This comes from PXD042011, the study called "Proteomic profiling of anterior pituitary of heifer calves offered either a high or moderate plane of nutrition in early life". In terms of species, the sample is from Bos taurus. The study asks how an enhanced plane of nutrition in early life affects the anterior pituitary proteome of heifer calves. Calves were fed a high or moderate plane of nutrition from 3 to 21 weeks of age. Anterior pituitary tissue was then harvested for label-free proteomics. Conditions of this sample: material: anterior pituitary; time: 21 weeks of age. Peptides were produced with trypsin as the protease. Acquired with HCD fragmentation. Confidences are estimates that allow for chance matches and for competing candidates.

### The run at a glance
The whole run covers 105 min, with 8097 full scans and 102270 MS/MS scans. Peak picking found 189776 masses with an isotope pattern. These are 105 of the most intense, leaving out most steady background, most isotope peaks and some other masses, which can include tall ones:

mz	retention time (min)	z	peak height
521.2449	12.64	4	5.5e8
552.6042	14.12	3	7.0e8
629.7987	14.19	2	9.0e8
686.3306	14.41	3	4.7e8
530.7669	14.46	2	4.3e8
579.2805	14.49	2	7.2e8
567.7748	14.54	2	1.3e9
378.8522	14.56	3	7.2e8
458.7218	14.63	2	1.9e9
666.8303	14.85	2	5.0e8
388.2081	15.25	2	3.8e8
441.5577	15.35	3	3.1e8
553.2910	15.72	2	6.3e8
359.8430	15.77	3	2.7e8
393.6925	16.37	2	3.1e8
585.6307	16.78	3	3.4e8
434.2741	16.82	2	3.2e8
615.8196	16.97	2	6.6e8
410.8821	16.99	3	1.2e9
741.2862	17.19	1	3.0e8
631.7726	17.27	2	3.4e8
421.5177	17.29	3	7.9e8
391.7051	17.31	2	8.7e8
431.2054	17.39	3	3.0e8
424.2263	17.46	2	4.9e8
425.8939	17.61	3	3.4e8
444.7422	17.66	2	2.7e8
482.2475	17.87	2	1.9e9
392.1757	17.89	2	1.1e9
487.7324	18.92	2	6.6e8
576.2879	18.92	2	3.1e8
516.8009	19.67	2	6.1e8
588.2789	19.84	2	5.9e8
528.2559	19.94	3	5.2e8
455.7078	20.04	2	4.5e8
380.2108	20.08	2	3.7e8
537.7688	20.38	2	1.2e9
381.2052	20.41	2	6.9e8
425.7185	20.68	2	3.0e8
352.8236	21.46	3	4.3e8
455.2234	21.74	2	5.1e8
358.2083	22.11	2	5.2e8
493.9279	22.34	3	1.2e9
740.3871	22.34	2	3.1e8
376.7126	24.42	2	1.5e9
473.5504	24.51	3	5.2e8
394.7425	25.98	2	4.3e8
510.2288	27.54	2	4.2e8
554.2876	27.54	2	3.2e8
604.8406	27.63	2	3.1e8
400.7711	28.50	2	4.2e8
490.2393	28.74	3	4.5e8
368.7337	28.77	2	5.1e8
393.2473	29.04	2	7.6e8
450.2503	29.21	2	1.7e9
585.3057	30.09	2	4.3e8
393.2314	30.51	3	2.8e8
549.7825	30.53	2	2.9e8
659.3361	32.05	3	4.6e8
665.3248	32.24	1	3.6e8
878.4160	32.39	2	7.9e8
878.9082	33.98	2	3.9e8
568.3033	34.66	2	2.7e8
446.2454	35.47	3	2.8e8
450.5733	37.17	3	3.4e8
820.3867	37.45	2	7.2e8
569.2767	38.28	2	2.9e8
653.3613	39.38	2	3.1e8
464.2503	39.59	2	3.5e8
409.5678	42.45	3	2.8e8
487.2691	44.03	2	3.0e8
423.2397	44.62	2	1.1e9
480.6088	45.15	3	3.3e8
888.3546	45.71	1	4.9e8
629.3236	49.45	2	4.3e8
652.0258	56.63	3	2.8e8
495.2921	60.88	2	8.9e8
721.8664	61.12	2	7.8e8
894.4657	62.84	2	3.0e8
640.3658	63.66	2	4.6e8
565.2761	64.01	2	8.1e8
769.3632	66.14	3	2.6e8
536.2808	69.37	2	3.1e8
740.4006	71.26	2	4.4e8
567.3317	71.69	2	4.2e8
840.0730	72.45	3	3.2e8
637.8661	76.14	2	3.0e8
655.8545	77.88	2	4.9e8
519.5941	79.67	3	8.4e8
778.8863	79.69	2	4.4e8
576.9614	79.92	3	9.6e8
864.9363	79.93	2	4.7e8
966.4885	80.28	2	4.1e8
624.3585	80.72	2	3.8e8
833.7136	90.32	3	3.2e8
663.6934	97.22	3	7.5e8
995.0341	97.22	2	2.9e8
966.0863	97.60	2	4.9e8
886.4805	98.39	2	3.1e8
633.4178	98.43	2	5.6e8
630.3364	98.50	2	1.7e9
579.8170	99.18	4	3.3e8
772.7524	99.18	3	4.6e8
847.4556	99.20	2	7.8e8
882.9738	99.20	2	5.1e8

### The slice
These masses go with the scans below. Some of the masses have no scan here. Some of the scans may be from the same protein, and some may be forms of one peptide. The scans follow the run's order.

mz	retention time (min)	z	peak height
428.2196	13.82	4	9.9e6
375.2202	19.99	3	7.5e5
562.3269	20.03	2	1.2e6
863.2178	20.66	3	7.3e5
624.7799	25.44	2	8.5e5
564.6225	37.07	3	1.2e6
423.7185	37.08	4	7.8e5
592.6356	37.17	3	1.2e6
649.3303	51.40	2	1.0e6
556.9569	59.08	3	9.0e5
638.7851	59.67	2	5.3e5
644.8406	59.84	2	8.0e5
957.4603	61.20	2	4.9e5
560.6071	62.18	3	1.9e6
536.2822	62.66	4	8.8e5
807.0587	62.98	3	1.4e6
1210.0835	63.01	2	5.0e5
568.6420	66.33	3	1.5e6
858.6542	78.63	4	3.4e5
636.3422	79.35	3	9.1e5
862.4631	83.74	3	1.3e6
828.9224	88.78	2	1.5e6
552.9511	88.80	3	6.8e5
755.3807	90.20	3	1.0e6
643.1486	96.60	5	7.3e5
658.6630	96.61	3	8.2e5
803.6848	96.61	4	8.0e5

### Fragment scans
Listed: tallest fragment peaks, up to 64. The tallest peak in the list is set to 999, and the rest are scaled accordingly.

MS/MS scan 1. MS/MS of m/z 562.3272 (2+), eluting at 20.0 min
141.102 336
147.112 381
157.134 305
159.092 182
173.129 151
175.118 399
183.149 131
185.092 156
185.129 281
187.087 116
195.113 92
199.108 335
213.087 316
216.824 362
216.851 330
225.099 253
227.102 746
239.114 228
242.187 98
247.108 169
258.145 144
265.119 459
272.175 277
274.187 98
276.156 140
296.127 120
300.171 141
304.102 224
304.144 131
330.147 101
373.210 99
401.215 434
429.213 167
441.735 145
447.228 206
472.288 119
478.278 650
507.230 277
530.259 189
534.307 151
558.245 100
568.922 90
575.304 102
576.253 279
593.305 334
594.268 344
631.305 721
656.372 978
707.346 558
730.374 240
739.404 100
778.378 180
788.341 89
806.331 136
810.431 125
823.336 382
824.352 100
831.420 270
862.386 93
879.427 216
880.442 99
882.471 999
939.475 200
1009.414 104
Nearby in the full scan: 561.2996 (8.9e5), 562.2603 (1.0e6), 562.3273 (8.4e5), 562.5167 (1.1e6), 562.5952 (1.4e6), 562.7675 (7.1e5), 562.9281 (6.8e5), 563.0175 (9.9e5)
Call: KLPEPSPVTR
ID confidence: 0.90
Protein: Kinesin-like protein KIF21A (KIF21A, A0AAA9S5G5)
Ions assigned:
  175.118 y1
  472.288 y4
  656.372 y6
  882.471 y8
  441.735 y8^2
  242.187 b2
Probably co-isolated: HTGPNSPDTANDGFVR/3 at m/z 562.26, with b2 239.114, y2 274.187, y4 478.278, b5 507.230, y5 593.305, y6 707.346, y8 879.427

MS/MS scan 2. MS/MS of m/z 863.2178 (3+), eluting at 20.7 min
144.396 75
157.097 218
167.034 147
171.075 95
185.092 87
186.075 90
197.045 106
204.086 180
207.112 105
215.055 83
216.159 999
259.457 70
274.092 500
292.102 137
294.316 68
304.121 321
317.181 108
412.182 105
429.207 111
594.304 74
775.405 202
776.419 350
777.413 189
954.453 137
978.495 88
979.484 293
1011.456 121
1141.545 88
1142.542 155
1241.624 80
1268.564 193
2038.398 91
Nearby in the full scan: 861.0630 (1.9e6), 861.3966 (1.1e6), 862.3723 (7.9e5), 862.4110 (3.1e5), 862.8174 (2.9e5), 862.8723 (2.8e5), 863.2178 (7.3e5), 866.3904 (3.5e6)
Call: no peptide assigned

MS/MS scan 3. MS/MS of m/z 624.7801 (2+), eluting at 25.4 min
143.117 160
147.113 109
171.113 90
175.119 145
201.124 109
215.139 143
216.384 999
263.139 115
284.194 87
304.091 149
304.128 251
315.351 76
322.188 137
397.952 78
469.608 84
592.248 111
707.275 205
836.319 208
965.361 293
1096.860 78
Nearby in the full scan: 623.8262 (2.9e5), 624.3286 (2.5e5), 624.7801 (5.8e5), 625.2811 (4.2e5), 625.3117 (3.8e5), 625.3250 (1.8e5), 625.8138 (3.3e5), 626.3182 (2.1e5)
Call: GLIEEDEAC(cam)GR
ID confidence: 0.99
Protein: Junction plakoglobin (JUP, Q8SPJ1)
Ions assigned:
  175.119 y1
  592.248 y5
  707.275 y6
  836.319 y7
  965.361 y8
  171.113 b2
  284.194 b3
  143.117 a2

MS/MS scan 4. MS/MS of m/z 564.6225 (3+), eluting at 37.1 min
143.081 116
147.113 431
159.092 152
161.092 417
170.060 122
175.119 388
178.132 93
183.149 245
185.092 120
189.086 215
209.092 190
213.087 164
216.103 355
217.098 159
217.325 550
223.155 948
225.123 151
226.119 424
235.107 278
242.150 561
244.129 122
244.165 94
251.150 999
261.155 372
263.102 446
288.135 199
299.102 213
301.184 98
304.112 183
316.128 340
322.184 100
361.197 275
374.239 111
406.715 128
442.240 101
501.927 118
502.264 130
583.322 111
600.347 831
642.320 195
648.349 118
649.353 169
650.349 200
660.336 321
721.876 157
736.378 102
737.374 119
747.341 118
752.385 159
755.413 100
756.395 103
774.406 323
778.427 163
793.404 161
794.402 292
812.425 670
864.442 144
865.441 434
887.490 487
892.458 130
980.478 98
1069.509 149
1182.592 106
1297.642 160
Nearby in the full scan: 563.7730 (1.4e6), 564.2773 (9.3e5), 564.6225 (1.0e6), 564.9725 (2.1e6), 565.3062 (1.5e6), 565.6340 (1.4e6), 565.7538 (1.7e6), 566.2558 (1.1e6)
Call: TSPLQC(cam)IHIAEGHTK
ID confidence: 0.90
Protein: Kinesin-like protein KIF21A (KIF21A, A0AAA9S5G5)
Ions assigned:
  147.113 y1
  442.240 y4
  642.320 y6
  755.413 y7
  892.458 y8
  752.385 y13^2
  501.927 y13^3
  189.086 b2
  161.092 a2
  502.264 y13^3+i

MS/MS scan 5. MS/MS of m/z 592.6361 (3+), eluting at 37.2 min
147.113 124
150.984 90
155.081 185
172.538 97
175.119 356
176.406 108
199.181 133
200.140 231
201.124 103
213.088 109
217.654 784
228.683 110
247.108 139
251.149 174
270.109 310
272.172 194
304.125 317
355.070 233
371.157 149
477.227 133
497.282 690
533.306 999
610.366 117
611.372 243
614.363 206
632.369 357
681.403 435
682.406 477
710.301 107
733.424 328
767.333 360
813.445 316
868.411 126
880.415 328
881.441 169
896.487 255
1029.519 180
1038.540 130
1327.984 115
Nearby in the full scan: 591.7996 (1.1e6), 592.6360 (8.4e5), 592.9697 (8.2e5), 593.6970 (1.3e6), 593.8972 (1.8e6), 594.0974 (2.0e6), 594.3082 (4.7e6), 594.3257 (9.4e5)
Call: IHEDSAGGIYTVGVTTR
ID confidence: 0.99
Protein: Kinesin-like protein KIF21A (KIF21A, A0AAA9S5G5)
Ions assigned:
  175.119 y1
  533.306 y5
  632.369 y6
  733.424 y7
  896.487 y8
  251.149 b2
  710.301 b7
  767.333 b8
  880.415 b9
  614.363 y6-H2O
Probably co-isolated: GPDTMALPQPR/2 at m/z 591.80, with b2 155.081, b3 270.109, y2 272.172, b4 371.157, y4 497.282, y5 610.366, y6 681.403

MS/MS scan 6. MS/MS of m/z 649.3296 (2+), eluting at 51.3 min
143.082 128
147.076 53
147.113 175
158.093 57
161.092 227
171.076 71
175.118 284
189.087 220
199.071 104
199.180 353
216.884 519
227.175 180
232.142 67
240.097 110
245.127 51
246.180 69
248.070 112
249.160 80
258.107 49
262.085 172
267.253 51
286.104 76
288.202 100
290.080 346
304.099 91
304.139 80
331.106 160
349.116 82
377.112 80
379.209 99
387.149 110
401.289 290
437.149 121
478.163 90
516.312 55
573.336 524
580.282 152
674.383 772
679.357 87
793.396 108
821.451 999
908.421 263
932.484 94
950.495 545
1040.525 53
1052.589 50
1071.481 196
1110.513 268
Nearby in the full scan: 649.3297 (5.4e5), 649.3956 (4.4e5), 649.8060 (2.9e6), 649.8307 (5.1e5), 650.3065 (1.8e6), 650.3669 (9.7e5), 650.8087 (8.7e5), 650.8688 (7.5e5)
Call: unassigned

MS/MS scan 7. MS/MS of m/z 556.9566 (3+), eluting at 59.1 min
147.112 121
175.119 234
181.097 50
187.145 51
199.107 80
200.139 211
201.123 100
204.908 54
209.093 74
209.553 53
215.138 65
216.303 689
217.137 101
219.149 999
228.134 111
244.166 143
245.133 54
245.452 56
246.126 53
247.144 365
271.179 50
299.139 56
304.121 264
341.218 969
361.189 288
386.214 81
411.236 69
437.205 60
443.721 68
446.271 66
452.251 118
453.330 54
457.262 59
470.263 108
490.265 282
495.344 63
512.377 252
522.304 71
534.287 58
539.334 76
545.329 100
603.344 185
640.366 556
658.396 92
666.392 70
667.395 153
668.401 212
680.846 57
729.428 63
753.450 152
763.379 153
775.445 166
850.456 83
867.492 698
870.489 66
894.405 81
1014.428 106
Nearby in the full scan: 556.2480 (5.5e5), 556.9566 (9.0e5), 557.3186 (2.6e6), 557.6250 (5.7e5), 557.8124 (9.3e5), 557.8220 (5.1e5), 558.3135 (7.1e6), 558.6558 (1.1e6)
Call: LTGHLGPVMC(cam)LTVDR
ID confidence: 0.90
Protein: Kinesin-like protein KIF21A (KIF21A, A0AAA9S5G5)
Ions assigned:
  175.119 y1
  490.265 y4
  603.344 y5
  763.379 y6
  894.405 y7
  215.138 b2
  522.304 b5
  775.445 b8
  187.145 a2
  244.166 a3
Probably co-isolated: FVNLGIEPPK/2 at m/z 557.32, with y1 147.112, b2 247.144, y3 341.218, b3 361.189, y4 470.263, y6 640.366, y7 753.450, y8 867.492

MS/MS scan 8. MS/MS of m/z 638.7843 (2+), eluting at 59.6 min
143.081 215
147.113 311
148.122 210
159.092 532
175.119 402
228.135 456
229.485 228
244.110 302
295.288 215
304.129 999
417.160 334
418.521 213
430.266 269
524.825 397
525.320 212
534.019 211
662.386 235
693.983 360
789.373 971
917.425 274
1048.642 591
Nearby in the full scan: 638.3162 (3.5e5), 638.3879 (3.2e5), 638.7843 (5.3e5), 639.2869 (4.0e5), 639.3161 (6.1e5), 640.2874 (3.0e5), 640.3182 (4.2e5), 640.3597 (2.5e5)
Call: (ac)-MWGAPDESSVR
ID confidence: 0.90
Protein: Kinesin-like protein KIF21A (KIF21A, A0AAA9S5G5)
Ions assigned:
  175.119 y1
  789.373 y7
  917.425 y9
  417.160 b3
  159.092 imm W

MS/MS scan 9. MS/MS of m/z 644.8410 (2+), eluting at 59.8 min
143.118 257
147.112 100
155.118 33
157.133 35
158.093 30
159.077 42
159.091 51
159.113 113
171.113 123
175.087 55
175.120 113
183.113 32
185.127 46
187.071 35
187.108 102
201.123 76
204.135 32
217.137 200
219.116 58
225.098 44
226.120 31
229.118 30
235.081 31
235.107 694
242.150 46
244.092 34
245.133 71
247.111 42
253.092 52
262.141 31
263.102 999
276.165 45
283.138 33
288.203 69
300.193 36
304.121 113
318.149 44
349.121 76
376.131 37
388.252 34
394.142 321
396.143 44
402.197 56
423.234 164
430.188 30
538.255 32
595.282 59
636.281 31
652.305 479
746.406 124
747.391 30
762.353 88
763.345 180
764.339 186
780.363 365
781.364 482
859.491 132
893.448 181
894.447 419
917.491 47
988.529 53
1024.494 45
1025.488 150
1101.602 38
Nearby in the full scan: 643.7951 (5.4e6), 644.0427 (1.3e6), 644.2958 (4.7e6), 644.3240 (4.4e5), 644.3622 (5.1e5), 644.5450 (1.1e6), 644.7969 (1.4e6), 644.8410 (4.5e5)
Call: TGDGVITIEDLR
ID confidence: 0.90
Protein: Calcyphosine like (CAPSL, F1MV68)
Ions assigned:
  175.120 y1
  288.203 y2
  746.406 y6
  859.491 y7
  159.077 b2
  158.093 y1-NH3
Probably co-isolated: DFMIQGGDFTR/2 at m/z 643.80, with b2 263.102, y2 276.165, b3 394.142, y3 423.234, y5 595.282, y6 652.305, y7 780.363, y8 893.448, y9 1024.494

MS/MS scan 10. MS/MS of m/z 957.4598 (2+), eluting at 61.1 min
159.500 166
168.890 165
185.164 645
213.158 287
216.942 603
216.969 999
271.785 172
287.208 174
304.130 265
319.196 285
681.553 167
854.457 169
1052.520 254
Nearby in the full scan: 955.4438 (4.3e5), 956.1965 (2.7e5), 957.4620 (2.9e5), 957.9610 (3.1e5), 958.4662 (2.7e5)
Call: VISESSQMNEFETLTAK
ID confidence: 0.60
Protein: Kinesin-like protein KIF21A (KIF21A, A0AAA9S5G5), if the peptide is right
Ions assigned:
  319.196 y3
  1052.520 y9
  213.158 b2
  185.164 a2

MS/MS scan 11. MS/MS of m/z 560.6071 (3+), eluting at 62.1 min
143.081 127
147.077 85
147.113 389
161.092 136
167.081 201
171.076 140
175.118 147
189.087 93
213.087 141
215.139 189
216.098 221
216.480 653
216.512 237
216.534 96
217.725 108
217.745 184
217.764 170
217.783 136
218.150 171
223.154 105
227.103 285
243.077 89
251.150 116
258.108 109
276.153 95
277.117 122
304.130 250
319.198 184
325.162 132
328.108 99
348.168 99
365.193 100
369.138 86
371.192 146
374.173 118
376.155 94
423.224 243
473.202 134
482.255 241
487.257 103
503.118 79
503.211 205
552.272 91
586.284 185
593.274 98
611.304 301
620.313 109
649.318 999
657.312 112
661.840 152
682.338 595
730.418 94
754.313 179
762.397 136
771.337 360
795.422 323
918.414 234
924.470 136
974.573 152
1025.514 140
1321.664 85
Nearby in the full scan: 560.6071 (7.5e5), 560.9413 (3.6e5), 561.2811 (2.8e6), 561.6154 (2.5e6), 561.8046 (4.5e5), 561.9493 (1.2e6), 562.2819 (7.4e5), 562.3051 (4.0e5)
Call: QVHYNEFIPEFEK
ID confidence: 0.99
Protein: Tubulin tyrosine ligase like 12 (TTLL12, Q08E58)
Ions assigned:
  147.113 y1
  276.153 y2
  423.224 y3
  552.272 y4
  649.318 y5
  325.162 y5^2
  762.397 y6
  365.193 b3
  771.337 b6
  918.414 b7
  348.168 b3-NH3
  754.313 b6-NH3
  374.173 internal PEF
  487.257 internal EFIP
  503.211 internal PEFE

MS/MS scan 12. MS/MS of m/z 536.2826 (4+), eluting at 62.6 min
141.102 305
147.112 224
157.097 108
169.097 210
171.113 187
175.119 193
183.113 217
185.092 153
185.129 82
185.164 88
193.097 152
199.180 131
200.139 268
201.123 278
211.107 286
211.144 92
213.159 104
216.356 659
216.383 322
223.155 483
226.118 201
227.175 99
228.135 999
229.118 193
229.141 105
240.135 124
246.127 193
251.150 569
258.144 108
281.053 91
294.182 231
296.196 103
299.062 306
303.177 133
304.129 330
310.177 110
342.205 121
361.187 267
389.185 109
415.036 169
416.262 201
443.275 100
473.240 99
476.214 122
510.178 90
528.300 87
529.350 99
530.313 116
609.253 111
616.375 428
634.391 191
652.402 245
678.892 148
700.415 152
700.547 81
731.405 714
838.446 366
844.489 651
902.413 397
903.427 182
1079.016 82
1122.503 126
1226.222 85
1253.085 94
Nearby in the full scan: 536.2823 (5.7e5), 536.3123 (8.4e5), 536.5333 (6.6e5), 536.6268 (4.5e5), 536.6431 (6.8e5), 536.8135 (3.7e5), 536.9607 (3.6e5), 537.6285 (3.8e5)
Call: EKLPLAISPAGYPC(cam)DHVFK
ID confidence: 0.90
Protein: Tubulin tyrosine ligase like 12 (TTLL12, Q08E58)
Ions assigned:
  147.112 y1
  294.182 y2
  530.313 y4
  902.413 y7
  1122.503 y9
  258.144 b2
  652.402 b6
  240.135 b2-H2O
  634.391 b6-H2O

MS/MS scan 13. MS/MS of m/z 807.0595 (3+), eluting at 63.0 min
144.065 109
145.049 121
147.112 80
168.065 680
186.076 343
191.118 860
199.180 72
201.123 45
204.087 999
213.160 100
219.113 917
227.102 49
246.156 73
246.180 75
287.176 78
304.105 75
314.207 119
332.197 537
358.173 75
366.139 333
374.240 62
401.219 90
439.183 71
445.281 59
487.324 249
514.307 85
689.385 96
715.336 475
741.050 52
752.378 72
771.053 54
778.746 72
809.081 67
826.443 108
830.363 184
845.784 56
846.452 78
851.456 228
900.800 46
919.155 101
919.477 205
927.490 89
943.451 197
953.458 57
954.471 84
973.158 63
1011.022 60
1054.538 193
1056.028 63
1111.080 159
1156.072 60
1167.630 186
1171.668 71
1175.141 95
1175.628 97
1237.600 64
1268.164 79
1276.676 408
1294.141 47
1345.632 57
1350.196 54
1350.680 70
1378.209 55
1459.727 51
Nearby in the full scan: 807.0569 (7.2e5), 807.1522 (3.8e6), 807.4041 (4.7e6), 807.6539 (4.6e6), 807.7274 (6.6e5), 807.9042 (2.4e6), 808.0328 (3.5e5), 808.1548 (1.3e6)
Call: VLTPDPEPGPGSESILDPEQDAR
ID confidence: 0.90
Protein: Tubulin tyrosine ligase like 12 (TTLL12, Q08E58)
Ions assigned:
  246.156 y2
  715.336 y6
  358.173 y6^2
  830.363 y7
  943.451 y8
  213.160 b2
  314.207 b3
  752.378 b7
  1345.632 b14-H2O

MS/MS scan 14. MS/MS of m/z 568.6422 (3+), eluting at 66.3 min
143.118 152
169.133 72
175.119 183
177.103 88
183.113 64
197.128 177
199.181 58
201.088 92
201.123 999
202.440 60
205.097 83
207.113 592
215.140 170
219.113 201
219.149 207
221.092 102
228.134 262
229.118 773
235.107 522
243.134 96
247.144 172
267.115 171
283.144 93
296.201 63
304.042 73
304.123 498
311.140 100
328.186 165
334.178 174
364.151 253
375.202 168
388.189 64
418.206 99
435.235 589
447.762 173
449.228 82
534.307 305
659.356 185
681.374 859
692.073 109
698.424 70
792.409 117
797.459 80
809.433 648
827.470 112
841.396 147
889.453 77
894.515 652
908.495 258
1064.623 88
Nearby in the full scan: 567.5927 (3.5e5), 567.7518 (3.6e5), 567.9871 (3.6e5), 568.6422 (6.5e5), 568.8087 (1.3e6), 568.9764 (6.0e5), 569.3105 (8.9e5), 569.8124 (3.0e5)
Call: YAEIYGIPSAHTLLR
ID confidence: 0.90
Protein: Alpha-aminoadipic semialdehyde synthase, mitochondrial (AASS, A8E657)
Ions assigned:
  175.119 y1
  797.459 y7
  894.515 y8
  447.762 y8^2
  1064.623 y10
  235.107 b2
  364.151 b3
  889.453 b8-H2O
  207.113 a2
  334.178 internal IYG

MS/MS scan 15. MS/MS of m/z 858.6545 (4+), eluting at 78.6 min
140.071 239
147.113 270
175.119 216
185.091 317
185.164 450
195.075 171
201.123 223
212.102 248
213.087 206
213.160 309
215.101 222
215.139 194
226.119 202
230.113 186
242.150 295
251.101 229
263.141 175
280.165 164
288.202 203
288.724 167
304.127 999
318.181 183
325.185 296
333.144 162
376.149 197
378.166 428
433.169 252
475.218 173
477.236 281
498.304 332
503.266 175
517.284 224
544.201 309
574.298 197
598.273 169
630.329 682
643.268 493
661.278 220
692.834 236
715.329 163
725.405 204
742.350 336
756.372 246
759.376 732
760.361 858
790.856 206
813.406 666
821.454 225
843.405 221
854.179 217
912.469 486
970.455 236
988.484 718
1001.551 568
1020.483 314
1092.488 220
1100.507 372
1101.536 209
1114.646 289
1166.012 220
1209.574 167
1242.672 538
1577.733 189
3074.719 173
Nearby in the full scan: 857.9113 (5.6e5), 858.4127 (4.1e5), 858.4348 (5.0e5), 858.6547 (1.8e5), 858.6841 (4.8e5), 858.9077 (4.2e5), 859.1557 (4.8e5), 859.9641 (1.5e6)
Call: RIIDEEGVESINDMFHENAMLQTENNNLR
ID confidence: 0.90
Protein: Kinesin-like protein KIF21A (KIF21A, A0AAA9S5G5)
Ions assigned:
  175.119 y1
  288.202 y2
  630.329 y5
  759.376 y6
  988.484 y8
  1092.488 y28^3
  498.304 b4
  813.406 b7
  912.469 b8
  1100.507 b19^2
  1166.012 b20^2
  742.350 y6-NH3
  843.405 y7-NH3
  970.455 y8-H2O

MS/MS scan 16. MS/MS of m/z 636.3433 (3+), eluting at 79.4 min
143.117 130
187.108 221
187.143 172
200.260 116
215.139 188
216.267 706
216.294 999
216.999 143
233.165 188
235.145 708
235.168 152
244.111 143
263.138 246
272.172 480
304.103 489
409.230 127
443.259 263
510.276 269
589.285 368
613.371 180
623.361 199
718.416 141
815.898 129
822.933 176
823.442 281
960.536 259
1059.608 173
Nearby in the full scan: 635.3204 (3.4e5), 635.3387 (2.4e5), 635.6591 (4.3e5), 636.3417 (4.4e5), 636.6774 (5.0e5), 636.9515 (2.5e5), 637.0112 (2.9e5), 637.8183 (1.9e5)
Call: VYTDIQQVLSHLTHPR
ID confidence: 0.90
Protein: Tubulin tyrosine ligase like 12 (TTLL12, Q08E58)
Ions assigned:
  272.172 y2
  409.230 y3
  510.276 y4
  623.361 y5
  960.536 y8
  1059.608 y9
  822.933 y14^2
  263.138 b2
  235.145 a2

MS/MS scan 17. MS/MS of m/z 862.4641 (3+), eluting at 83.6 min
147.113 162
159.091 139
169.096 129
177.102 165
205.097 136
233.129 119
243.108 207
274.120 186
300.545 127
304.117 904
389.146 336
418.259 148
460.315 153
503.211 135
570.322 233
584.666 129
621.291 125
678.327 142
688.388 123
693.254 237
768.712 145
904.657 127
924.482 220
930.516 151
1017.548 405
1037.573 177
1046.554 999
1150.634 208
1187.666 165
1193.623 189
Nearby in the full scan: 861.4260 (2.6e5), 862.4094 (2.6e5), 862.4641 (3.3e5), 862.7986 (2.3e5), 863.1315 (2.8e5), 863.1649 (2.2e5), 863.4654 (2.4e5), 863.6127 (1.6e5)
Call: LSQERPNVLLNQFPC(cam)ESLLTVK
ID confidence: 0.90
Protein: Tubulin tyrosine ligase like 12 (TTLL12, Q08E58)
Ions assigned:
  147.113 y1
  460.315 y4
  1046.554 y9
  1193.623 y10
  924.482 b8
  1037.573 b9

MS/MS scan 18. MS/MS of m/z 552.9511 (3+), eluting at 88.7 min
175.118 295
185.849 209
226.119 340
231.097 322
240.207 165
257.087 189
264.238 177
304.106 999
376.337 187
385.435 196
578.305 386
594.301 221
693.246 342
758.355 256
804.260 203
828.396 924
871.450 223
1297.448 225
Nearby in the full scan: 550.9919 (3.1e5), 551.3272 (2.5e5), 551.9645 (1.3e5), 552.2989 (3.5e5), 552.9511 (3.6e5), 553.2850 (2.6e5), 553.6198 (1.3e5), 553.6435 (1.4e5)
Call: TELPQFISYFQQR
ID confidence: 0.90
Protein: Tubulin tyrosine ligase like 12 (TTLL12, Q08E58)
Ions assigned:
  175.118 y1
  578.305 y4
  828.396 y6
  231.097 b2

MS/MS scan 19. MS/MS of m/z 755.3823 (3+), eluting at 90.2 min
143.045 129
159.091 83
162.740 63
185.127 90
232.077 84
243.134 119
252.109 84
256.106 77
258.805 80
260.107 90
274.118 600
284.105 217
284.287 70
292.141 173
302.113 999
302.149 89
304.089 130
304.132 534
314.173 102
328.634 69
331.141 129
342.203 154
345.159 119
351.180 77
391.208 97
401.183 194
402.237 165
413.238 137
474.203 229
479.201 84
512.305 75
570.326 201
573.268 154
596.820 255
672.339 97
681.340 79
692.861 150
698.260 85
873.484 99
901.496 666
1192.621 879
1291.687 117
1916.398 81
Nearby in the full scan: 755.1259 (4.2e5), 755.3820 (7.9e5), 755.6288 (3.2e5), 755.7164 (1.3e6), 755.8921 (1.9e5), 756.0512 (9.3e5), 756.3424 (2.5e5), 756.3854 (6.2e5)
Call: DWVC(cam)ALEVVPGHPVLLSGC(cam)R
ID confidence: 0.90
Protein: Kinesin-like protein KIF21A (KIF21A, A0AAA9S5G5)
Ions assigned:
  479.201 y4
  901.496 y8
  1192.621 y11
  596.820 y11^2
  1291.687 y12
  302.113 b2
  401.183 b3
  284.105 b2-H2O
  274.118 a2
  185.127 internal AL
  243.134 internal LE
  260.107 internal VC(cam)
  292.141 internal PGH
  314.173 internal ALE
  331.141 internal VC(cam)A
  342.203 internal LEV
  345.159 internal C(cam)AL
  391.208 internal VPGH
  413.238 internal ALEV
  474.203 internal C(cam)ALE
  159.091 imm W

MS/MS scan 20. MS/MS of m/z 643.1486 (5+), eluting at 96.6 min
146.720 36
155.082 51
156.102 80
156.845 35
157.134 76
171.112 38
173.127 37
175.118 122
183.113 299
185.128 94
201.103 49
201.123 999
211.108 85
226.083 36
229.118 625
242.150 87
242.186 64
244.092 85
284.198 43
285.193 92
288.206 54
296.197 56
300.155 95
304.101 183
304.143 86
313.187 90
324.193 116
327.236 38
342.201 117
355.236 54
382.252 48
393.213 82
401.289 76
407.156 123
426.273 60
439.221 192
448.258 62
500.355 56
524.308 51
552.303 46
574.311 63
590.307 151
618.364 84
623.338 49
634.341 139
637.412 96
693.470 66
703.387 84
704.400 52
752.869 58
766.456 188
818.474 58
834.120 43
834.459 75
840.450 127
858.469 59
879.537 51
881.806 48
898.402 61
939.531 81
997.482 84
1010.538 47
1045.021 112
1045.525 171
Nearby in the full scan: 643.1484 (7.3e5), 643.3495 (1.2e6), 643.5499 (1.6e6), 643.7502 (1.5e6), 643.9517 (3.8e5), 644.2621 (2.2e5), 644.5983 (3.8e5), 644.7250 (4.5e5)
Call: EVLDIAAGLIKPGVTTEEIDHAVHLAC(cam)IAR
ID confidence: 0.90
Protein: Methionine aminopeptidase 1 (METAP1, A6QLA4)
Ions assigned:
  175.118 y1
  590.307 y5
  703.387 y6
  840.450 y7
  939.531 y8
  574.311 y10^2
  1045.021 y19^2
  834.120 y23^3
  229.118 b2
  342.201 b3
  211.108 b2-H2O
  324.193 b3-H2O
  439.221 b4-H2O
  552.303 b5-H2O
  623.338 b6-H2O
  201.123 a2
  155.082 internal PG
  157.134 internal IA-CO
  171.112 internal GL
  185.128 internal IA
  242.150 internal AGL
  242.186 internal IK
  284.198 internal GLI
  300.155 internal DIA
  313.187 internal IAAG
  355.236 internal AGLI
  834.459 y23^3+i
  1045.525 y19^2+i
Probably co-isolated: LPGDVTEGEVISLGLPFGK/3 at m/z 643.35, with y4 448.258, y6 618.364, y8 818.474, b10 997.482

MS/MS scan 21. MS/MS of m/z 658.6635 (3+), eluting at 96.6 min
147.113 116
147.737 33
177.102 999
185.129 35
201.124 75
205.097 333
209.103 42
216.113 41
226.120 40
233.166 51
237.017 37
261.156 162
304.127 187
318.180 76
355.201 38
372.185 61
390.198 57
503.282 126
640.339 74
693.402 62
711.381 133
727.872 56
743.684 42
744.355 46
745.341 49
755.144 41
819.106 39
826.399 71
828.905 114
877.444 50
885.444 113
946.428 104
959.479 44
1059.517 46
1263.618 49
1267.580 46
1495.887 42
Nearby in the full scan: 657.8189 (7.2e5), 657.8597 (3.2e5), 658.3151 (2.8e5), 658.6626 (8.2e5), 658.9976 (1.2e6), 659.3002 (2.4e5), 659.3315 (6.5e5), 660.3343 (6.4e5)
Call: GFLSDLRDMLDAHLENK
ID confidence: 0.99
Protein: NIF3-like protein 1 (NIF3L1, Q05B89)
Ions assigned:
  147.113 y1
  261.156 y2
  390.198 y3
  503.282 y4
  640.339 y5
  711.381 y6
  826.399 y7
  727.872 y12^2
  828.905 y14^2
  885.444 y15^2
  205.097 b2
  318.180 b3
  1263.618 b11
  372.185 y3-H2O
  177.102 a2
  201.124 internal LS
  209.103 internal AH

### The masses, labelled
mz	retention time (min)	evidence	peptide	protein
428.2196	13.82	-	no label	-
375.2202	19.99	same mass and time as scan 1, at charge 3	KLPEPSPVTR	KIF21A
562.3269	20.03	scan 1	KLPEPSPVTR	KIF21A
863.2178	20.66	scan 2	no label	-
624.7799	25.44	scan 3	GLIEEDEAC(cam)GR	JUP
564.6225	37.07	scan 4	TSPLQC(cam)IHIAEGHTK	KIF21A
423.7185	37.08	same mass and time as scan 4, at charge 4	TSPLQC(cam)IHIAEGHTK	KIF21A
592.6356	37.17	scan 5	IHEDSAGGIYTVGVTTR	KIF21A
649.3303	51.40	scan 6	no label	-
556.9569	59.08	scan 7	LTGHLGPVMC(cam)LTVDR	KIF21A
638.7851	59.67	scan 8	(ac)-MWGAPDESSVR	KIF21A
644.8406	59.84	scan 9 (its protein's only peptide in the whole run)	TGDGVITIEDLR	CAPSL (rests on one peptide)
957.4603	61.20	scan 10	VISESSQMNEFETLTAK (uncertain)	KIF21A, if the peptide is right
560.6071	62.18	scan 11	QVHYNEFIPEFEK	TTLL12
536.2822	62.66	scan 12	EKLPLAISPAGYPC(cam)DHVFK	TTLL12
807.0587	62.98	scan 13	VLTPDPEPGPGSESILDPEQDAR	TTLL12
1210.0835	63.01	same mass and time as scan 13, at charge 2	VLTPDPEPGPGSESILDPEQDAR	TTLL12
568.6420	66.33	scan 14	YAEIYGIPSAHTLLR	AASS
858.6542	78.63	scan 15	RIIDEEGVESINDMFHENAMLQTENNNLR	KIF21A
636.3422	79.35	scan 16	VYTDIQQVLSHLTHPR	TTLL12
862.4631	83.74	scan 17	LSQERPNVLLNQFPC(cam)ESLLTVK	TTLL12
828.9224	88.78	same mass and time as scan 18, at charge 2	TELPQFISYFQQR	TTLL12
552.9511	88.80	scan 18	TELPQFISYFQQR	TTLL12
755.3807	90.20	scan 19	DWVC(cam)ALEVVPGHPVLLSGC(cam)R	KIF21A
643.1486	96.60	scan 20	EVLDIAAGLIKPGVTTEEIDHAVHLAC(cam)IAR	METAP1
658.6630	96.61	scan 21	GFLSDLRDMLDAHLENK	NIF3L1
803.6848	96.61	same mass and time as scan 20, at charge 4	EVLDIAAGLIKPGVTTEEIDHAVHLAC(cam)IAR	METAP1

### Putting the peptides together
- Scans 1, 4, 5, 7, 8, 15 and 19: 7 peptides of Kinesin-like protein KIF21A (KIF21A, A0AAA9S5G5). These scans cover residues 1-11, 177-193, 408-436, 1233-1242, 1333-1347, 1487-1501 and 1584-1603 of its 1673 residues. Scan 10 may belong here too.
- Scans 11, 12, 13, 16, 17 and 18: 6 peptides of Tubulin tyrosine ligase like 12 (TTLL12, Q08E58). These scans cover residues 13-35, 299-333, 358-379, 406-418 and 536-548 of its 655 residues.